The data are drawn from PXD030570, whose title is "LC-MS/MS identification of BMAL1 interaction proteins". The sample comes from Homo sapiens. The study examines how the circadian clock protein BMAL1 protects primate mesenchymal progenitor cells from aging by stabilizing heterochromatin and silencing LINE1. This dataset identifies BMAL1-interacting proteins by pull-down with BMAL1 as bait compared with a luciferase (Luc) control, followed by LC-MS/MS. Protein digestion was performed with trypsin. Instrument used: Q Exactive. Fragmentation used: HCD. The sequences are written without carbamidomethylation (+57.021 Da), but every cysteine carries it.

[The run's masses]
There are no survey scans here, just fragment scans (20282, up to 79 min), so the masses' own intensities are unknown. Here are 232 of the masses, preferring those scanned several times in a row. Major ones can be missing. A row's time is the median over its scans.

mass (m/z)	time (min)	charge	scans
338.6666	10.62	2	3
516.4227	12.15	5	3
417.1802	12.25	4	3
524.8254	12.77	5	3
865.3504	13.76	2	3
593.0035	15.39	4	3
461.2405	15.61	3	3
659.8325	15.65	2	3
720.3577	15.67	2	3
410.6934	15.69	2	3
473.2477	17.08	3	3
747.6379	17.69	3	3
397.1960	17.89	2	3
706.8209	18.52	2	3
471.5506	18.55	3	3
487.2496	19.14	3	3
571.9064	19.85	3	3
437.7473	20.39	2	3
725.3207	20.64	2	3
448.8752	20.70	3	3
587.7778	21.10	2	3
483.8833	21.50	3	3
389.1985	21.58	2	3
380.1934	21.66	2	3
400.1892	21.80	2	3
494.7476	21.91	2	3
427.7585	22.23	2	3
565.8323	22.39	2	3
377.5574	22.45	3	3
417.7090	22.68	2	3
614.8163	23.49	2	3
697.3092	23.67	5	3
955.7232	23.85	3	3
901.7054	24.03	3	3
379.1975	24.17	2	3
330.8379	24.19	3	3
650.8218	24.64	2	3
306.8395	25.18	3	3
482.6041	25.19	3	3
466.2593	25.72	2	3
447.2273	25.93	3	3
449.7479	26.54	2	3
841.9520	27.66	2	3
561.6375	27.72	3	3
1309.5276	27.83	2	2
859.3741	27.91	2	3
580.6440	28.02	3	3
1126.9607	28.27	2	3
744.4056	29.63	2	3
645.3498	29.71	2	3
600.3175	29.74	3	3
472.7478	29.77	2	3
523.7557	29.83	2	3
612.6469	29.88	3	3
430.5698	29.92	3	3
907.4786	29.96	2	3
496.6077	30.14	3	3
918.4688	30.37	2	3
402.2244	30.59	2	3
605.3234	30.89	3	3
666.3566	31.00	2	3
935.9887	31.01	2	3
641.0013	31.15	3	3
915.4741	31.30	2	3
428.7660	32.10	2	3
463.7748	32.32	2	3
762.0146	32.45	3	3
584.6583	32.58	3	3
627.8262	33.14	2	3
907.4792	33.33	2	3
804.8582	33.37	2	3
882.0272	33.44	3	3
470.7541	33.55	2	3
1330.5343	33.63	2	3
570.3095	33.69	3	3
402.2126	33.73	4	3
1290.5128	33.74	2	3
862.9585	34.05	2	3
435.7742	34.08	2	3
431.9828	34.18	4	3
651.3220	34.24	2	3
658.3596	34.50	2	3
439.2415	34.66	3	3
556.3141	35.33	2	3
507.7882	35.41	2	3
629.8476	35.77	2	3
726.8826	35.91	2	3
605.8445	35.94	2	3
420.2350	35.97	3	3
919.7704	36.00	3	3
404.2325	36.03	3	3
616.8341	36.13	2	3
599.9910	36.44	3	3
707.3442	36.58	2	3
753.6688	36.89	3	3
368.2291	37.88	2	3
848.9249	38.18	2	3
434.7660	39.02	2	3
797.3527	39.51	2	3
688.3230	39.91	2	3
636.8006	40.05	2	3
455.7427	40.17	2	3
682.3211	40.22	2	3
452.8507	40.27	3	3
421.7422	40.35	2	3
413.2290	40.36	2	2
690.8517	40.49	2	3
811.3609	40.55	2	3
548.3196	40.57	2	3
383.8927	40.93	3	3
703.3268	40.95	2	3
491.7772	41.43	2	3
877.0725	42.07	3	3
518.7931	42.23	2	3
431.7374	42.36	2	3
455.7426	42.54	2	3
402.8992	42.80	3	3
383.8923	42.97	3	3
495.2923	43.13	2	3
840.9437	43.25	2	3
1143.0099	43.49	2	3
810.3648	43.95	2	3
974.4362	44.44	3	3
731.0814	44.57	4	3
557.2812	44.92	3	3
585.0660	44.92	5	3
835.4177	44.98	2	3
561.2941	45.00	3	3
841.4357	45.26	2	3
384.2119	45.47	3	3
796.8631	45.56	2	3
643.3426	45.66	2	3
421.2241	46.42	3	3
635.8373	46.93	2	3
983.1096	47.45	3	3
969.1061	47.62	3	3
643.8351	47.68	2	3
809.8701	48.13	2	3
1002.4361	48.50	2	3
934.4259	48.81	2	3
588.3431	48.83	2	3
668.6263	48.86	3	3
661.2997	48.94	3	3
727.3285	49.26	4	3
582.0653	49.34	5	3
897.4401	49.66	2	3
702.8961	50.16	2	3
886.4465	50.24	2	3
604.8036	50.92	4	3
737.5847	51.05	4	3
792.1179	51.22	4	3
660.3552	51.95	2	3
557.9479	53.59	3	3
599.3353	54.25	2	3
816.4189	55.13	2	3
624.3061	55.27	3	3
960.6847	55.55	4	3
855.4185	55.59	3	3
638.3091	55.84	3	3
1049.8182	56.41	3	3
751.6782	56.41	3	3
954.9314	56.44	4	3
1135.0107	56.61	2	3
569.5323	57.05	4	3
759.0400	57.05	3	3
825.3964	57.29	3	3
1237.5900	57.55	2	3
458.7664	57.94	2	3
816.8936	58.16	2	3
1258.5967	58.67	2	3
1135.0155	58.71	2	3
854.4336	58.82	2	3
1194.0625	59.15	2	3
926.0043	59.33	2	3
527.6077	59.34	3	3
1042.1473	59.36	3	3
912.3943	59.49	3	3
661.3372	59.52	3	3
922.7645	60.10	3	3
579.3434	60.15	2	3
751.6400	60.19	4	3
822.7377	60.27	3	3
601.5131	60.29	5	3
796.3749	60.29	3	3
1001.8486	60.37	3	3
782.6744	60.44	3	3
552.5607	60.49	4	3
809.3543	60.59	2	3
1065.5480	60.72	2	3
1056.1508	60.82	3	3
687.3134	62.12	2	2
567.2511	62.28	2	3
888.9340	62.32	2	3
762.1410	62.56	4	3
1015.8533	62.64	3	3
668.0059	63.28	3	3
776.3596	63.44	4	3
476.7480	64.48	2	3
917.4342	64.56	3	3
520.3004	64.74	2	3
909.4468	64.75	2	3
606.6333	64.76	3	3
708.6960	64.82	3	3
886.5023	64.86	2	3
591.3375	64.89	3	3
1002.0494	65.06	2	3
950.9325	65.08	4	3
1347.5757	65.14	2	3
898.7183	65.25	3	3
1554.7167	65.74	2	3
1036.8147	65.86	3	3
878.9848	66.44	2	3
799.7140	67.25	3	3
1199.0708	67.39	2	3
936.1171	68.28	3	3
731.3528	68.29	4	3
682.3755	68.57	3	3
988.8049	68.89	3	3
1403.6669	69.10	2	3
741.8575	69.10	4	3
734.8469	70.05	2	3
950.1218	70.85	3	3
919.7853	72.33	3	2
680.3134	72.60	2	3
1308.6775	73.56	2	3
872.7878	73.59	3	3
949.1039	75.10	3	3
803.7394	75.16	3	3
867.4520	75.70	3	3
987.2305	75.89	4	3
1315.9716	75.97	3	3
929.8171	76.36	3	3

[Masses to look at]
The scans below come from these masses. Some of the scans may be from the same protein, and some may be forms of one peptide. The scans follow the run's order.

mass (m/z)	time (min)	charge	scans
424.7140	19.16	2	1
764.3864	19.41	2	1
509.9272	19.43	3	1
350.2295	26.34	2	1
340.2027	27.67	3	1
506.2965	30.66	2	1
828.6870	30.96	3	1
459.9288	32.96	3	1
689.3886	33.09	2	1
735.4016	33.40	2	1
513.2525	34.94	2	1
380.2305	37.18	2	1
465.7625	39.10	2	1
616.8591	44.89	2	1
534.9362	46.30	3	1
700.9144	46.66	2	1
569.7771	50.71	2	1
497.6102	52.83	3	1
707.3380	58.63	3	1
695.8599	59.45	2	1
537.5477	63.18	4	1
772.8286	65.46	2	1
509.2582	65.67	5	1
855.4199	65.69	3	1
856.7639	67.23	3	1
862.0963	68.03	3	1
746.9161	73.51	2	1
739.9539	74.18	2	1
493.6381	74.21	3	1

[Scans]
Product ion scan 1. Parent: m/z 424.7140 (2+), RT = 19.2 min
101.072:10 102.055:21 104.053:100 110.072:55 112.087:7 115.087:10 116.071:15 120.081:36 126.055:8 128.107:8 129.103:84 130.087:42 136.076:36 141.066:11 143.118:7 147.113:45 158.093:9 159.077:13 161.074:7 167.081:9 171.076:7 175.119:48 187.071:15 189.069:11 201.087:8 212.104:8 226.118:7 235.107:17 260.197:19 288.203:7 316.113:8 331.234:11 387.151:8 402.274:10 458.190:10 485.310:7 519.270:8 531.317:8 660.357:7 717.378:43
Ions assigned: 147.113 = y1; 260.197 = y2; 331.234 = y3; 402.274 = y4; 531.317 = y5; 660.357 = y6; 717.378 = y7; 189.069 = b2; 129.103 = y1-18; 130.087 = y1-17; 161.074 = a2; 316.113 = GEE internal; 387.151 = GEEA internal; 102.055 = E immonium; 104.053 = M immonium
Assignment: MGEEAALK
Confidence: 99%

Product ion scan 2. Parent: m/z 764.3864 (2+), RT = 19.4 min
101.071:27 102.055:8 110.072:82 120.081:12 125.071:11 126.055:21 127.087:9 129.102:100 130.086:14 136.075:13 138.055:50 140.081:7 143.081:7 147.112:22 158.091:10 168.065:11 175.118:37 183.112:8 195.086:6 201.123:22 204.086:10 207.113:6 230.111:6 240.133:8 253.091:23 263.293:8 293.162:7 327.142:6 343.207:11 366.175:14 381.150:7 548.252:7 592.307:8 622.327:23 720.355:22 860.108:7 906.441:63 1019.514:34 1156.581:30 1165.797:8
Ions assigned: 175.118 = y1; 592.307 = y5; 720.355 = y6; 906.441 = y7; 1019.514 = y8; 1156.581 = y9; 622.327 = b5; 158.091 = y1-17; 240.133 = b2-17; 253.091 = DH internal; 366.175 = DHL internal; 381.150 = QDH internal; 101.071 = Q immonium; 110.072 = H immonium
Assignment: KQDHLWQQSTTR
Confidence: 99%

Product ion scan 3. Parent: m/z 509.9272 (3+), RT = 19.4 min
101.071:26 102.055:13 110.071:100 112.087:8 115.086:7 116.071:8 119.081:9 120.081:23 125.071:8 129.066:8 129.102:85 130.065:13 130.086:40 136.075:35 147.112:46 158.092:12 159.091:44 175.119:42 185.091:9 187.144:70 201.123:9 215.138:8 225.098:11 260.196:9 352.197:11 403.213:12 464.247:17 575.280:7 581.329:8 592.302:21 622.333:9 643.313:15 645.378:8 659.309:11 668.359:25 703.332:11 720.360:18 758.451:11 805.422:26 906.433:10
Same neutral mass as scan 2, at another charge and at about the same time. Recurring here: scan 2's b5, y1, y5, y6 and y7.
Ions assigned: 175.119 = y1; 464.247 = y4; 592.302 = y5; 720.360 = y6; 906.433 = y7; 622.333 = b5; 158.092 = y1-17; 575.280 = y5-17; 703.332 = y6-17; 120.081 = b2-18(2+); 101.071 = Q immonium; 110.071 = H immonium; 112.087 = R-17 immonium; 159.091 = W immonium
Assignment: KQDHLWQQSTTR
Confidence: 90%

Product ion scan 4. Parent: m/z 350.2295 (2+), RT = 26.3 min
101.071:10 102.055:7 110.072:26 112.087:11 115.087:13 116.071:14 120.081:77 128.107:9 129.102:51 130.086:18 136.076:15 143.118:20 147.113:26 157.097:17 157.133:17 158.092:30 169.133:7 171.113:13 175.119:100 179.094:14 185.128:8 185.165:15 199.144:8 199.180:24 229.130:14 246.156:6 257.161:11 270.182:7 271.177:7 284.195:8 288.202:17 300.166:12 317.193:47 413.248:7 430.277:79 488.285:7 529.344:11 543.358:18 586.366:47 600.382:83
Ions assigned: 175.119 = y1; 246.156 = y2; 317.193 = y3; 430.277 = y4; 543.358 = y5; 600.382 = y6; 157.097 = b2; 270.182 = b3; 158.092 = y1-17; 229.130 = y2-17; 300.166 = y3-17; 413.248 = y4-17; 129.102 = a2; 143.118 = GL-28 internal; 157.133 = IA-28 internal; 171.113 = GL internal; 185.128 = IA internal; 284.195 = GLI internal; 112.087 = R-17 immonium
Assignment: VGLIAAR
Confidence: 90%

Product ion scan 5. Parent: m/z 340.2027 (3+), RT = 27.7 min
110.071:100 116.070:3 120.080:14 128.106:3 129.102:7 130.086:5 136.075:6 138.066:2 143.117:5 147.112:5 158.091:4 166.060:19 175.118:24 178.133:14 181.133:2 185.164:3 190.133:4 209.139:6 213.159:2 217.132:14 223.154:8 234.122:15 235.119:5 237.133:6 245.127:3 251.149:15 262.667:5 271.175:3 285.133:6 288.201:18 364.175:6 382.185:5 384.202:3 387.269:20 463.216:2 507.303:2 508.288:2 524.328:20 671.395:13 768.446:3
Ions assigned: 175.118 = y1; 288.201 = y2; 387.269 = y3; 524.328 = y4; 262.667 = y4(2+); 671.395 = y5; 768.446 = y6; 251.149 = b2; 158.091 = y1-17; 271.175 = y2-17; 507.303 = y4-17; 223.154 = a2; 185.164 = VI-28 internal; 209.139 = HV-28 internal; 213.159 = VI internal; 217.132 = PF-28 internal; 235.119 = HP internal; 237.133 = HV internal; 245.127 = PF internal; 285.133 = FH internal; 382.185 = HPF internal; 384.202 = FHV internal; 110.071 = H immonium; 120.080 = F immonium
Assignment: LHPFHVIR
Confidence: 99%

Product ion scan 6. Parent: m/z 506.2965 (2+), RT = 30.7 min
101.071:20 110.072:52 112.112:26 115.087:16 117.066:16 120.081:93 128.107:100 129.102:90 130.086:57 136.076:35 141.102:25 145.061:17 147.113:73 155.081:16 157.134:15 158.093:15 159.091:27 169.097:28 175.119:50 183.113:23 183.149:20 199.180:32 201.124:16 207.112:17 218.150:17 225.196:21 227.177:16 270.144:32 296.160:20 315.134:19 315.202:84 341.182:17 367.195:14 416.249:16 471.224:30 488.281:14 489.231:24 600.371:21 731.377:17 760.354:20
Ions assigned: 147.113 = y1; 218.150 = y2; 315.202 = y3; 416.249 = y4; 600.371 = y6; 270.144 = b2; 341.182 = b3; 129.102 = y1-18; 130.086 = y1-17; 201.124 = y2-17; 128.107 = a1
Assignment: [+42.0106]-LNAALATPAK
Confidence: 90%

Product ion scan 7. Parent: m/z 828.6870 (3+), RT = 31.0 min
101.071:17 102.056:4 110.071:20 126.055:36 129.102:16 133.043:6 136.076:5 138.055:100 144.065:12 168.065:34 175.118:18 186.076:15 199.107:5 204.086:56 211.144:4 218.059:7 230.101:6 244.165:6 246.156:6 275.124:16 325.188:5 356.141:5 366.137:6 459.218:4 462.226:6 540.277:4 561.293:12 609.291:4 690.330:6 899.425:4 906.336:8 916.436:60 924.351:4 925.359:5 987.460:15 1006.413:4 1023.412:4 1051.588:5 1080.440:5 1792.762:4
Ions assigned: 175.118 = y1; 246.156 = y2; 462.226 = y4; 561.293 = y5; 690.330 = y6; 916.436 = y8; 987.460 = y9; 275.124 = b2; 924.351 = b8; 1023.412 = b9; 1080.440 = b10; 899.425 = y8-17; 906.336 = b8-18; 356.141 = PEE internal; 101.071 = Q immonium; 110.071 = H immonium; 133.043 = C(cam) immonium; 925.359 = b8 iso1
Assignment: HHSWSDSSVGCEQAPEEVSEAR
Confidence: 99%

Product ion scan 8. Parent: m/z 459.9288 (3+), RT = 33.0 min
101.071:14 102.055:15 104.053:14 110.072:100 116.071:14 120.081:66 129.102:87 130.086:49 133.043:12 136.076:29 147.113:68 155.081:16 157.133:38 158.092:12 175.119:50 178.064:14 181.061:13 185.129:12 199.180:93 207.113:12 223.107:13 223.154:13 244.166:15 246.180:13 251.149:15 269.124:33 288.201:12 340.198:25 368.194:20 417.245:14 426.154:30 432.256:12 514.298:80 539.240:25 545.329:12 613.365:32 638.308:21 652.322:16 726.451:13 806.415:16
Ions assigned: 147.113 = y1; 246.180 = y2; 417.245 = y4; 514.298 = y5; 613.365 = y6; 726.451 = y7; 432.256 = y8(2+); 652.322 = b5; 129.102 = y1-18; 130.086 = y1-17; 199.180 = a2; 155.081 = PG internal; 223.154 = HI-28 internal; 251.149 = HI internal; 269.124 = PGN internal; 368.194 = VPGN internal; 426.154 = CQH internal; 539.240 = ICQH internal; 101.071 = Q immonium; 110.072 = H immonium; 133.043 = C(cam) immonium
Assignment: LICQHIVPGNVK
Confidence: 99%

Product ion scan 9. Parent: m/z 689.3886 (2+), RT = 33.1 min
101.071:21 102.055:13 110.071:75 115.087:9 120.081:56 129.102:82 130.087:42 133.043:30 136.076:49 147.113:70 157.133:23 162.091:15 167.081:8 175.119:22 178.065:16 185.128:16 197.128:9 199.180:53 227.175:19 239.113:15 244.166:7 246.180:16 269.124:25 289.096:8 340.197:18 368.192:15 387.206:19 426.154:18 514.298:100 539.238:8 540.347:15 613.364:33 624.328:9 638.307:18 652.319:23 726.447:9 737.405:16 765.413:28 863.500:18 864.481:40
Same neutral mass as scan 8, in a different charge state and at about the same time. The peaks in common include scan 8's b5, y1, y2, y5, y6 and y7.
Ions assigned: 147.113 = y1; 246.180 = y2; 514.298 = y5; 613.364 = y6; 726.447 = y7; 863.500 = y8; 227.175 = b2; 387.206 = b3; 652.319 = b5; 765.413 = b6; 864.481 = b7; 129.102 = y1-18; 130.087 = y1-17; 624.328 = y11-17(2+); 199.180 = a2; 737.405 = a6; 197.128 = VP internal; 269.124 = PGN internal; 289.096 = CQ internal; 368.192 = VPGN internal; 426.154 = CQH internal; 539.238 = ICQH internal; 101.071 = Q immonium; 110.071 = H immonium; 133.043 = C(cam) immonium
Assignment: LICQHIVPGNVK
Confidence: 99%

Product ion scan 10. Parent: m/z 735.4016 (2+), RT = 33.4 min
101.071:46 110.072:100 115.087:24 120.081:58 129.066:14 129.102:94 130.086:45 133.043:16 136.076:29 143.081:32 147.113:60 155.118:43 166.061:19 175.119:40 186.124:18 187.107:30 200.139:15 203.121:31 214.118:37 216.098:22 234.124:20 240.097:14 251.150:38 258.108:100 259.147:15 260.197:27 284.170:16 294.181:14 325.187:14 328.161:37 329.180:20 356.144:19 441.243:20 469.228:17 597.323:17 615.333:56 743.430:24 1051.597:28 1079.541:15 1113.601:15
Ions assigned: 147.113 = y1; 260.197 = y2; 615.333 = y5; 743.430 = y6; 143.081 = b2; 258.108 = b3; 129.102 = y1-18; 130.086 = y1-17; 597.323 = y5-18; 240.097 = b3-18; 115.087 = a2; 356.144 = PEE internal; 469.228 = PEEI internal; 101.071 = Q immonium
Assignment: AADVEQLKPEEIK
Confidence: 90%

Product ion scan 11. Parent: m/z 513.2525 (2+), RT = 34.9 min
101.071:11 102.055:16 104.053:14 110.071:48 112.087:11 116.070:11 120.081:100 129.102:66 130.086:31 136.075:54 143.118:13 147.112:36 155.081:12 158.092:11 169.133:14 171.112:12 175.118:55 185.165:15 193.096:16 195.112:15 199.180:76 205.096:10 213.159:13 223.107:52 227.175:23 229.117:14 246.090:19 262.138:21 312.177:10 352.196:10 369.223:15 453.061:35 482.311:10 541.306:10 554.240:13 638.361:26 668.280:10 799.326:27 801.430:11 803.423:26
Ions assigned: 147.112 = y1; 262.138 = y2; 554.240 = y4; 668.280 = y5; 799.326 = y6; 227.175 = b2; 129.102 = y1-18; 130.086 = y1-17; 199.180 = a2; 102.055 = E immonium; 104.053 = M immonium; 136.075 = Y immonium
Assignment: LLMNYEDK
Confidence: 99%

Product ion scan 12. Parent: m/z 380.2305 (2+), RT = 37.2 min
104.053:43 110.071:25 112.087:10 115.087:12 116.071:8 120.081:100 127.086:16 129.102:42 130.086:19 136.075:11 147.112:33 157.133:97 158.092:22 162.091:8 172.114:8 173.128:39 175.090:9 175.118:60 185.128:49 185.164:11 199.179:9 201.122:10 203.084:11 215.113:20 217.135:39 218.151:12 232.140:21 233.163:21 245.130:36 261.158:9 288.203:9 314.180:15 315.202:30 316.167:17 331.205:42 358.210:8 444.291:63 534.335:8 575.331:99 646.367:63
Ions assigned: 175.118 = y1; 232.140 = y2; 331.205 = y3; 444.291 = y4; 575.331 = y5; 646.367 = y6; 185.128 = b2; 316.167 = b3; 158.092 = y1-17; 215.113 = y2-17; 314.180 = y3-17; 157.133 = a2; 175.090 = AM-28 internal; 203.084 = AM internal; 217.135 = ML-28 internal; 245.130 = ML internal; 104.053 = M immonium; 112.087 = R-17 immonium
Assignment: LAMLVGR
Confidence: 99%

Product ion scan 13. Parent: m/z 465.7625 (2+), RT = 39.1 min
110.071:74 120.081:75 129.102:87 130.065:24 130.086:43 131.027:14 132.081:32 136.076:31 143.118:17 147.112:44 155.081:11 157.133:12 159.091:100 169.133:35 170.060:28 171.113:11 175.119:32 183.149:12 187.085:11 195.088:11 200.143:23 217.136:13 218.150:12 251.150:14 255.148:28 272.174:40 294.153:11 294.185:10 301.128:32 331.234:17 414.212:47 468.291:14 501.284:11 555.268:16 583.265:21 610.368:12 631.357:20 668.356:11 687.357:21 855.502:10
Ions assigned: 147.112 = y1; 218.150 = y2; 331.234 = y3; 468.291 = y4; 631.357 = y5; 129.102 = y1-18; 130.086 = y1-17; 272.174 = a2; 414.212 = LYH internal; 110.071 = H immonium; 136.076 = Y immonium; 159.091 = W immonium
Assignment: WLYHLAK
Confidence: 99%

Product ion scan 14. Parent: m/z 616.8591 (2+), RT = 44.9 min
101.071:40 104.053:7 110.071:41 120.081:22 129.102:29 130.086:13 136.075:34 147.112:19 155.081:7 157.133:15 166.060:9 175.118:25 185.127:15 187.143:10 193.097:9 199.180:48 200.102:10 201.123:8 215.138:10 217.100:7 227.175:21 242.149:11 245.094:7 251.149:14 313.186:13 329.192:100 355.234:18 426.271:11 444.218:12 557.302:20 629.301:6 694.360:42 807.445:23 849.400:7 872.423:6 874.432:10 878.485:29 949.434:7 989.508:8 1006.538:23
Ions assigned: 175.118 = y1; 329.192 = y3; 444.218 = y4; 557.302 = y5; 694.360 = y6; 807.445 = y7; 878.485 = y8; 1006.538 = y9; 227.175 = b2; 355.234 = b3; 426.271 = b4; 989.508 = y9-17; 199.180 = a2; 155.081 = GP internal; 157.133 = AL-28 internal; 185.127 = AL internal; 200.102 = QA internal; 242.149 = LQ internal; 251.149 = LH internal; 313.186 = LQA internal; 101.071 = Q immonium; 110.071 = H immonium
Assignment: LLQALHIDGPR
Confidence: 99%

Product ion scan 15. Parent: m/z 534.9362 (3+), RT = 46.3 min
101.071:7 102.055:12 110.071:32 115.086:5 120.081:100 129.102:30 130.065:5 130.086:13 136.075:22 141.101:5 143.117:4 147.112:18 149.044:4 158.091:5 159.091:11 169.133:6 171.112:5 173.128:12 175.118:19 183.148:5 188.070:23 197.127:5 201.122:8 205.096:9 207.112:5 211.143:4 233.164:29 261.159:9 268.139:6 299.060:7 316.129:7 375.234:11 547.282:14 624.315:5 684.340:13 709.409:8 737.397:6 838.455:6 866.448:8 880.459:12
Ions assigned: 175.118 = y1; 375.234 = y3; 547.282 = y5; 684.340 = y6; 880.459 = y8; 261.159 = b2; 158.091 = y1-17; 233.164 = a2; 169.133 = PV-28 internal; 173.128 = LS-28 internal; 197.127 = PV internal; 201.122 = LS internal; 110.071 = H immonium; 120.081 = F immonium
Assignment: LFLSM[+15.9949]DPVHGDISR
Confidence: 90%

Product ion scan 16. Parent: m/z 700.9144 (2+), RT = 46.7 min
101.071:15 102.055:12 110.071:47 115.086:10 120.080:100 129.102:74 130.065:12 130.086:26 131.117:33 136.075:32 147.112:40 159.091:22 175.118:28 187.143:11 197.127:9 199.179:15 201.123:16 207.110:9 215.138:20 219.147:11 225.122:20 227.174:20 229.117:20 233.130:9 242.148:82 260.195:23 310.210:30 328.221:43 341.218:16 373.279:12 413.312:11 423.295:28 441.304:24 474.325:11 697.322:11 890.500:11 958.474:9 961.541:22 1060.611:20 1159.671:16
Ions assigned: 147.112 = y1; 890.500 = y7; 961.541 = y8; 1060.611 = y9; 1159.671 = y10; 242.148 = b2; 341.218 = b3; 129.102 = y1-18; 130.086 = y1-17; 225.122 = b2-17; 101.071 = Q immonium; 159.091 = W immonium
Assignment: LQVVASQWTLKK
Confidence: 90%

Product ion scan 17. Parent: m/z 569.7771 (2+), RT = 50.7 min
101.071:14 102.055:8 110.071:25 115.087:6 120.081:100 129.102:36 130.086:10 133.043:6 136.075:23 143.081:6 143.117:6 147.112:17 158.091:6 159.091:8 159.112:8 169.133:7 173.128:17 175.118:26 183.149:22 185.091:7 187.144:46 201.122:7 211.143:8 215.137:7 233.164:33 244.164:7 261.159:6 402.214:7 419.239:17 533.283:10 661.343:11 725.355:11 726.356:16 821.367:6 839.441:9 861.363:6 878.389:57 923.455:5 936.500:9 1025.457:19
Ions assigned: 175.118 = y1; 419.239 = y3; 533.283 = y4; 661.343 = y5; 821.367 = y6; 878.389 = y7; 1025.457 = y8; 261.159 = b2; 158.091 = y1-17; 402.214 = y3-17; 861.363 = y7-17; 233.164 = a2; 101.071 = Q immonium; 120.081 = F immonium; 133.043 = C(cam) immonium
Assignment: IFGCQNPFR
Confidence: 99%

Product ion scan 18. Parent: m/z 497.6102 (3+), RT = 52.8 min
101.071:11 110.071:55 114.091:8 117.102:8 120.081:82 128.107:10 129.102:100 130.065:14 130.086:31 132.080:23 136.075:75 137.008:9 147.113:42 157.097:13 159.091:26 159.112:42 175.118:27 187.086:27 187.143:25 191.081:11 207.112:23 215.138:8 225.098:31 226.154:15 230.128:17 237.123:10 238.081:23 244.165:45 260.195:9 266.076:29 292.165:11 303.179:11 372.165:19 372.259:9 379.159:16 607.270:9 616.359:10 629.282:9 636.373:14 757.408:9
Ions assigned: 147.113 = y1; 244.165 = y2; 372.259 = y3; 636.373 = y5; 629.282 = b5; 129.102 = y1-18; 130.086 = y1-17; 226.154 = y2-18; 230.128 = a2; 187.143 = LT-28 internal; 215.138 = LT internal; 225.098 = SH internal; 292.165 = YK internal; 372.165 = SHF internal; 110.071 = H immonium; 120.081 = F immonium; 136.075 = Y immonium; 159.091 = W immonium
Assignment: AWSHFLLTYKPK
Confidence: 90%

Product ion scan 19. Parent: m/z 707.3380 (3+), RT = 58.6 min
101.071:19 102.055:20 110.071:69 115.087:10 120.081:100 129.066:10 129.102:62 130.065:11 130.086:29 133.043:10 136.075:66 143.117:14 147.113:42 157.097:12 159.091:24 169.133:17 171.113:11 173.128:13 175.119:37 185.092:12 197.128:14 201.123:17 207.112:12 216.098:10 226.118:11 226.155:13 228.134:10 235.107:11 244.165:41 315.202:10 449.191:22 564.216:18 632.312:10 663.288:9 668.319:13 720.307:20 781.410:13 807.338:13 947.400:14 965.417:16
Ions assigned: none
Assignment: not identified

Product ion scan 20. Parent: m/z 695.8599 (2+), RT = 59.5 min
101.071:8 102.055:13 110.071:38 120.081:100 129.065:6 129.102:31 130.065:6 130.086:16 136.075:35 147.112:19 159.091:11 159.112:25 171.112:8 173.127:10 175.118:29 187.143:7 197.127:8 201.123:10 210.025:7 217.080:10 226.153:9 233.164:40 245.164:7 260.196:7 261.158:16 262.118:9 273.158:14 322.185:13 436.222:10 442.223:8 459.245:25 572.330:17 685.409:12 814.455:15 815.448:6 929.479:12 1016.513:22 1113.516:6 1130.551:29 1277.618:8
Ions assigned: 175.118 = y1; 322.185 = y2; 459.245 = y3; 572.330 = y4; 685.409 = y5; 814.455 = y6; 929.479 = y7; 1016.513 = y8; 1130.551 = y9; 1277.618 = y10; 261.158 = b2; 442.223 = y3-17; 1113.516 = y9-17; 233.164 = a2; 262.118 = FN internal; 102.055 = E immonium; 110.071 = H immonium; 120.081 = F immonium
Assignment: IFNSDELIHFR
Confidence: 99%

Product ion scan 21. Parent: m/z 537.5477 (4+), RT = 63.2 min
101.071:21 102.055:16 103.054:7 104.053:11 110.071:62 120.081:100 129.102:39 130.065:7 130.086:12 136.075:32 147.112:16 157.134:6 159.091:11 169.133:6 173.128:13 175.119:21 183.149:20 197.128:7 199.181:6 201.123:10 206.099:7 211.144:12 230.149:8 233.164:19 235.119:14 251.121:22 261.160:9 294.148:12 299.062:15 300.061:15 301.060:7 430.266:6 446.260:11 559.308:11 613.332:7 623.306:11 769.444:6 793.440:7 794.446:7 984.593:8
Ions assigned: 147.112 = y1; 294.148 = y2; 623.306 = y5; 235.119 = b2; 129.102 = y1-18; 130.086 = y1-17; 230.149 = y2-64; 430.266 = y4-64; 559.308 = y5-64; 769.444 = y7-64; 101.071 = Q immonium; 102.055 = E immonium; 104.053 = M immonium; 110.071 = H immonium; 120.081 = F immonium
Assignment: HPLLLLHQSFQPLESIM[+15.9949]K
Confidence: 60%

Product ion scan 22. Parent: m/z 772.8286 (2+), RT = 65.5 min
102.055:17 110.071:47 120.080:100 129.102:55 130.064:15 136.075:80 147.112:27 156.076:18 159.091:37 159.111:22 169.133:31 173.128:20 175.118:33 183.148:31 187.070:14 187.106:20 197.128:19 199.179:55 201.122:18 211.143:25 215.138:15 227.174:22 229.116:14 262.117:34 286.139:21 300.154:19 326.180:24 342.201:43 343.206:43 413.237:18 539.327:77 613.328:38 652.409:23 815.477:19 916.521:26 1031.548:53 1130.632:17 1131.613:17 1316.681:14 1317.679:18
Ions assigned: none
Assignment: none found
Seems to contain ions of: LLDAVDTYIPVPAR, charge 2, m/z 771.93; its peaks: 175.118 = y1; 227.174 = b2; 342.201 = b3; 343.206 = y3; 413.237 = b4; 539.327 = y5; 815.477 = y7; 916.521 = y8; 1031.548 = y9; 1316.681 = y12

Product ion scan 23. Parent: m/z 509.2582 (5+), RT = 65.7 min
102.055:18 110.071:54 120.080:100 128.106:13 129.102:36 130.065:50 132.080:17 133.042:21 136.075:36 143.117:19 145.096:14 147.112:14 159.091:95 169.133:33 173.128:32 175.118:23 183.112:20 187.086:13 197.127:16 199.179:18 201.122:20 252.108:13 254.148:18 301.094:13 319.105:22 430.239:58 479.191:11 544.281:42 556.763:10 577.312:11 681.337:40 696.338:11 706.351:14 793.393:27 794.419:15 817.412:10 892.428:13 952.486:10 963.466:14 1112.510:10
Ions assigned: 175.118 = y1; 430.239 = y4; 544.281 = y5; 681.337 = y6; 794.419 = y7; 952.486 = y9; 1112.510 = y10; 556.763 = y10(2+); 577.312 = b4; 706.351 = b5; 892.428 = b6; 963.466 = b7; 817.412 = y16-17(2+); 169.133 = PV-28 internal; 173.128 = VT-28 internal; 183.112 = VT-18 internal; 197.127 = PV internal; 201.122 = VT internal; 252.108 = HN internal; 301.094 = CSA-18 internal; 319.105 = CSA internal; 479.191 = WYE internal; 102.055 = E immonium; 110.071 = H immonium; 133.042 = C(cam) immonium; 136.075 = Y immonium; 159.091 = W immonium
Assignment: KVWYEWAVTAPVCSAIHNPTGR
Confidence: 99%

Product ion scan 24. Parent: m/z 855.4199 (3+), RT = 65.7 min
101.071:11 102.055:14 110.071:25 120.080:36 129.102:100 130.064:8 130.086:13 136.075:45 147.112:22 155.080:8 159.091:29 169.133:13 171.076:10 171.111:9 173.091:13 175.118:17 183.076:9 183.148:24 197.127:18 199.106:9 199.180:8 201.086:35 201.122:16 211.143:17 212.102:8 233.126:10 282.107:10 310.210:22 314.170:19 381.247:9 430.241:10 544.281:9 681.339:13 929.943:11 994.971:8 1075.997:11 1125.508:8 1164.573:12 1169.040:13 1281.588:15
Ions assigned: 175.118 = y1; 430.241 = y4; 544.281 = y5; 681.339 = y6; 1075.997 = y19(2+); 1169.040 = y20(2+); 211.143 = b2-17; 110.071 = H immonium; 136.075 = Y immonium; 159.091 = W immonium
Assignment: KVWYEWAVTAPVCSAIHNPTGR, carrying a sodium ion in place of a proton (+21.982 Da) at an undetermined site
Confidence: 40%

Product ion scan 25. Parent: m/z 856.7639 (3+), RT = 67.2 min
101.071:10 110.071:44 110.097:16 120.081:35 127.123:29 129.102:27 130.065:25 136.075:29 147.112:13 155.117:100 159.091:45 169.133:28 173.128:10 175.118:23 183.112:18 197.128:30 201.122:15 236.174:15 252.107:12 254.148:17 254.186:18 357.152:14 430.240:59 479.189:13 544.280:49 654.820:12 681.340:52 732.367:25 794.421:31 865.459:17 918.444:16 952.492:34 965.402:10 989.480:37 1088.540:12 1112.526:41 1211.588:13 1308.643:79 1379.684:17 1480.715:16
Against scan 23, this peptide measures about 26.02 Da heavier. The peaks in common include that scan's y1, y4, y5, y6, y7, y9 and y10. Moved by the same mass: that scan's b5 to 732.367, b6 to 918.444, b7 to 989.480.
Ions assigned: 175.118 = y1; 430.240 = y4; 544.280 = y5; 681.340 = y6; 794.421 = y7; 865.459 = y8; 952.492 = y9; 1112.526 = y10; 1211.588 = y11; 1308.643 = y12; 654.820 = y12(2+); 1379.684 = y13; 1480.715 = y14; 155.117 = b1; 254.186 = b2; 732.367 = b5; 918.444 = b6; 989.480 = b7; 1088.540 = b8; 236.174 = b2-18; 127.123 = a1; 169.133 = PV-28 internal; 173.128 = VT-28 internal; 183.112 = VT-18 internal; 197.128 = PV internal; 201.122 = VT internal; 252.107 = HN internal; 479.189 = WYE internal; 110.071 = H immonium; 136.075 = Y immonium; 159.091 = W immonium
Assignment: [+26.0157]-KVWYEWAVTAPVCSAIHNPTGR
Confidence: 90%

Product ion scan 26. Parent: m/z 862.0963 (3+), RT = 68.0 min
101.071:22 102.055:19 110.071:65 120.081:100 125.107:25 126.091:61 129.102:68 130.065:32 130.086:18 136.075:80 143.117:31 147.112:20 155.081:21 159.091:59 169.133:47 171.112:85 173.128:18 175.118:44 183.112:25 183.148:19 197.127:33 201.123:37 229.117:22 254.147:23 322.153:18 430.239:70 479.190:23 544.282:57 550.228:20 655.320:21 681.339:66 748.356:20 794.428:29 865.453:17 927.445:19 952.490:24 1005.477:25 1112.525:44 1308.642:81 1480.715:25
Against scan 23, this peptide measures about 42.01 Da heavier. Shared peaks include scan 23's y1, y4, y5, y6, y7, y9 and y10. Shifted by that mass: that scan's b5 to 748.356, b7 to 1005.477.
Ions assigned: 175.118 = y1; 430.239 = y4; 544.282 = y5; 681.339 = y6; 794.428 = y7; 865.453 = y8; 952.490 = y9; 1112.525 = y10; 1308.642 = y12; 1480.715 = y14; 171.112 = b1; 748.356 = b5; 1005.477 = b7; 143.117 = a1; 169.133 = PV-28 internal; 173.128 = VT-28 internal; 183.112 = VT-18 internal; 197.127 = PV internal; 201.123 = VT internal; 479.190 = WYE internal; 550.228 = YEWA internal; 102.055 = E immonium; 110.071 = H immonium; 136.075 = Y immonium; 159.091 = W immonium
Assignment: [+42.0106]-KVWYEWAVTAPVCSAIHNPTGR
Confidence: 90%

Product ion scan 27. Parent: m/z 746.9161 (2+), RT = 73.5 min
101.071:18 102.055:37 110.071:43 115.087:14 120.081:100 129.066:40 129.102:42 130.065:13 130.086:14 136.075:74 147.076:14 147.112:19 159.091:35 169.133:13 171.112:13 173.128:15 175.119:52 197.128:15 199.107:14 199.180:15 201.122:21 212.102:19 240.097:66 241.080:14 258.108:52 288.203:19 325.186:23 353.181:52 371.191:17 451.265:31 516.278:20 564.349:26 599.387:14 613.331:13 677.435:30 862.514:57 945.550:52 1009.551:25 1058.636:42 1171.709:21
Ions assigned: 175.119 = y1; 288.203 = y2; 451.265 = y3; 564.349 = y4; 677.435 = y5; 862.514 = y7; 1009.551 = y8; 258.108 = b2; 371.191 = b3; 945.550 = y8-64; 1058.636 = y9-64; 240.097 = b2-18; 241.080 = b2-17; 353.181 = b3-18; 102.055 = a1; 101.071 = Q immonium; 136.075 = Y immonium
Assignment: EQLLM[+15.9949]NALLYLR
Confidence: 99%

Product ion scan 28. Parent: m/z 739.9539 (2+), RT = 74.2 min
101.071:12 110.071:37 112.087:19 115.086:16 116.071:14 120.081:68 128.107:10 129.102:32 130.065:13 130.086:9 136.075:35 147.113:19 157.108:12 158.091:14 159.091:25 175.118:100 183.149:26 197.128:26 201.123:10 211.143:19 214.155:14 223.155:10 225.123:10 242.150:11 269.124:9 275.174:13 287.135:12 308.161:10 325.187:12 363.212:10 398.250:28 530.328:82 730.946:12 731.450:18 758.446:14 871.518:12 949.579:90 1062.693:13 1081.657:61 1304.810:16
Ions assigned: 175.118 = y1; 530.328 = y4; 758.446 = y6; 871.518 = y7; 1081.657 = y9; 242.150 = b2; 398.250 = b3; 949.579 = b8; 157.108 = y1-18; 158.091 = y1-17; 287.135 = y2-17; 225.123 = b2-17; 101.071 = a1; 214.155 = a2; 730.946 = precursor-18(2+); 183.149 = PL-28 internal; 211.143 = PL internal; 112.087 = R-17 immonium; 731.450 = precursor-18(2+) iso1
Assignment: QLRPLLLDLLER
Confidence: 99%

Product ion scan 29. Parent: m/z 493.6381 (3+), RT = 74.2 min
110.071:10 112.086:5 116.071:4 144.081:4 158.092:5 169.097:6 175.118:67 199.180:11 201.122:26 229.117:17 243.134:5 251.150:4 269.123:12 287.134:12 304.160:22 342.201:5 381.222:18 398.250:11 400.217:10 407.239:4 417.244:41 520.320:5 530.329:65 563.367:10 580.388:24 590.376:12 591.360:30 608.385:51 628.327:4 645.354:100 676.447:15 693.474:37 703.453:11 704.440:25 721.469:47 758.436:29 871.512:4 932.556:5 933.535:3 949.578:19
The same neutral mass as scan 28, at another charge and at about the same time. Shared peaks include that scan's b3, b8, y1, y4 and y6.
Ions assigned: 175.118 = y1; 304.160 = y2; 417.244 = y3; 530.329 = y4; 645.354 = y5; 758.436 = y6; 398.250 = b3; 608.385 = b5; 721.469 = b6; 949.578 = b8; 158.092 = y1-17; 287.134 = y2-17; 400.217 = y3-17; 628.327 = y5-17; 381.222 = b3-17; 590.376 = b5-18; 591.360 = b5-17; 703.453 = b6-18; 704.440 = b6-17; 932.556 = b8-17; 580.388 = a5; 693.474 = a6; 201.122 = LD-28 internal; 229.117 = LD internal; 243.134 = LE internal; 342.201 = LLD internal; 112.086 = R-17 immonium
Assignment: QLRPLLLDLLER
Confidence: 99%

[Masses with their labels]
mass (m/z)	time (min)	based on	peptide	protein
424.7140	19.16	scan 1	MGEEAALK	MDN1
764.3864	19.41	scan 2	KQDHLWQQSTTR	MDN1
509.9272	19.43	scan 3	KQDHLWQQSTTR	MDN1
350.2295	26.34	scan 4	VGLIAAR	-
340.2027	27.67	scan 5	LHPFHVIR	RPL10 (or a close relative)
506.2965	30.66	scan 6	[+42.0106]-LNAALATPAK	MDN1
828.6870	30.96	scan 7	HHSWSDSSVGCEQAPEEVSEAR	MDN1
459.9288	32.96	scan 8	LICQHIVPGNVK	MDN1
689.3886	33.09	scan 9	LICQHIVPGNVK	MDN1
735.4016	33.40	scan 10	AADVEQLKPEEIK	MDN1
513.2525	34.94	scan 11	LLMNYEDK	MDN1
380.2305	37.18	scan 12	LAMLVGR	MDN1
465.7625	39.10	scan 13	WLYHLAK	MDN1
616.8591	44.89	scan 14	LLQALHIDGPR	MDN1
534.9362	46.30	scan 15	LFLSM[+15.9949]DPVHGDISR	MDN1
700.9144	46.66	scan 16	LQVVASQWTLKK	MDN1
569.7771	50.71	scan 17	IFGCQNPFR	MDN1
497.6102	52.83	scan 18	AWSHFLLTYKPK	MDN1
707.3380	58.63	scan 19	unknown	-
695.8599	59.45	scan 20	IFNSDELIHFR	MDN1
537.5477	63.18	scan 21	HPLLLLHQSFQPLESIM[+15.9949]K (uncertain)	MDN1, if the peptide is right
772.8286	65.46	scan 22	unknown	-
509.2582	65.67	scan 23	KVWYEWAVTAPVCSAIHNPTGR	PRMT5
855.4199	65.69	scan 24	KVWYEWAVTAPVCSAIHNPTGR with a sodium ion in place of a proton (+21.982 Da); the site is not settled (only a guess)	PRMT5, if the peptide is right
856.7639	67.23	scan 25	[+26.0157]-KVWYEWAVTAPVCSAIHNPTGR	PRMT5
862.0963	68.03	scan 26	[+42.0106]-KVWYEWAVTAPVCSAIHNPTGR	PRMT5
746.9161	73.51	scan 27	EQLLM[+15.9949]NALLYLR	MDN1
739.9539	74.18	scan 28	QLRPLLLDLLER	MDN1
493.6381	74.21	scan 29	QLRPLLLDLLER	MDN1

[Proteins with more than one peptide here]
- Scans 1, 2, 3, 6, 7, 8, 9, 10, 11, 12, 13, 14, 15, 16, 17, 18, 20, 27, 28 and 29: 17 peptides of Midasin (MDN1, Q9NU22). These scans cover residues 64-75, 209-219, 511-532, 1009-1020, 1372-1378, 1615-1622, 1864-1872, 2146-2157, 2288-2301, 2538-2544, 2762-2769, 2848-2859, 3350-3360, 3496-3507, 4206-4215, 4375-4386 and 5201-5213 of its 5596 residues. Scan 21 may belong here too.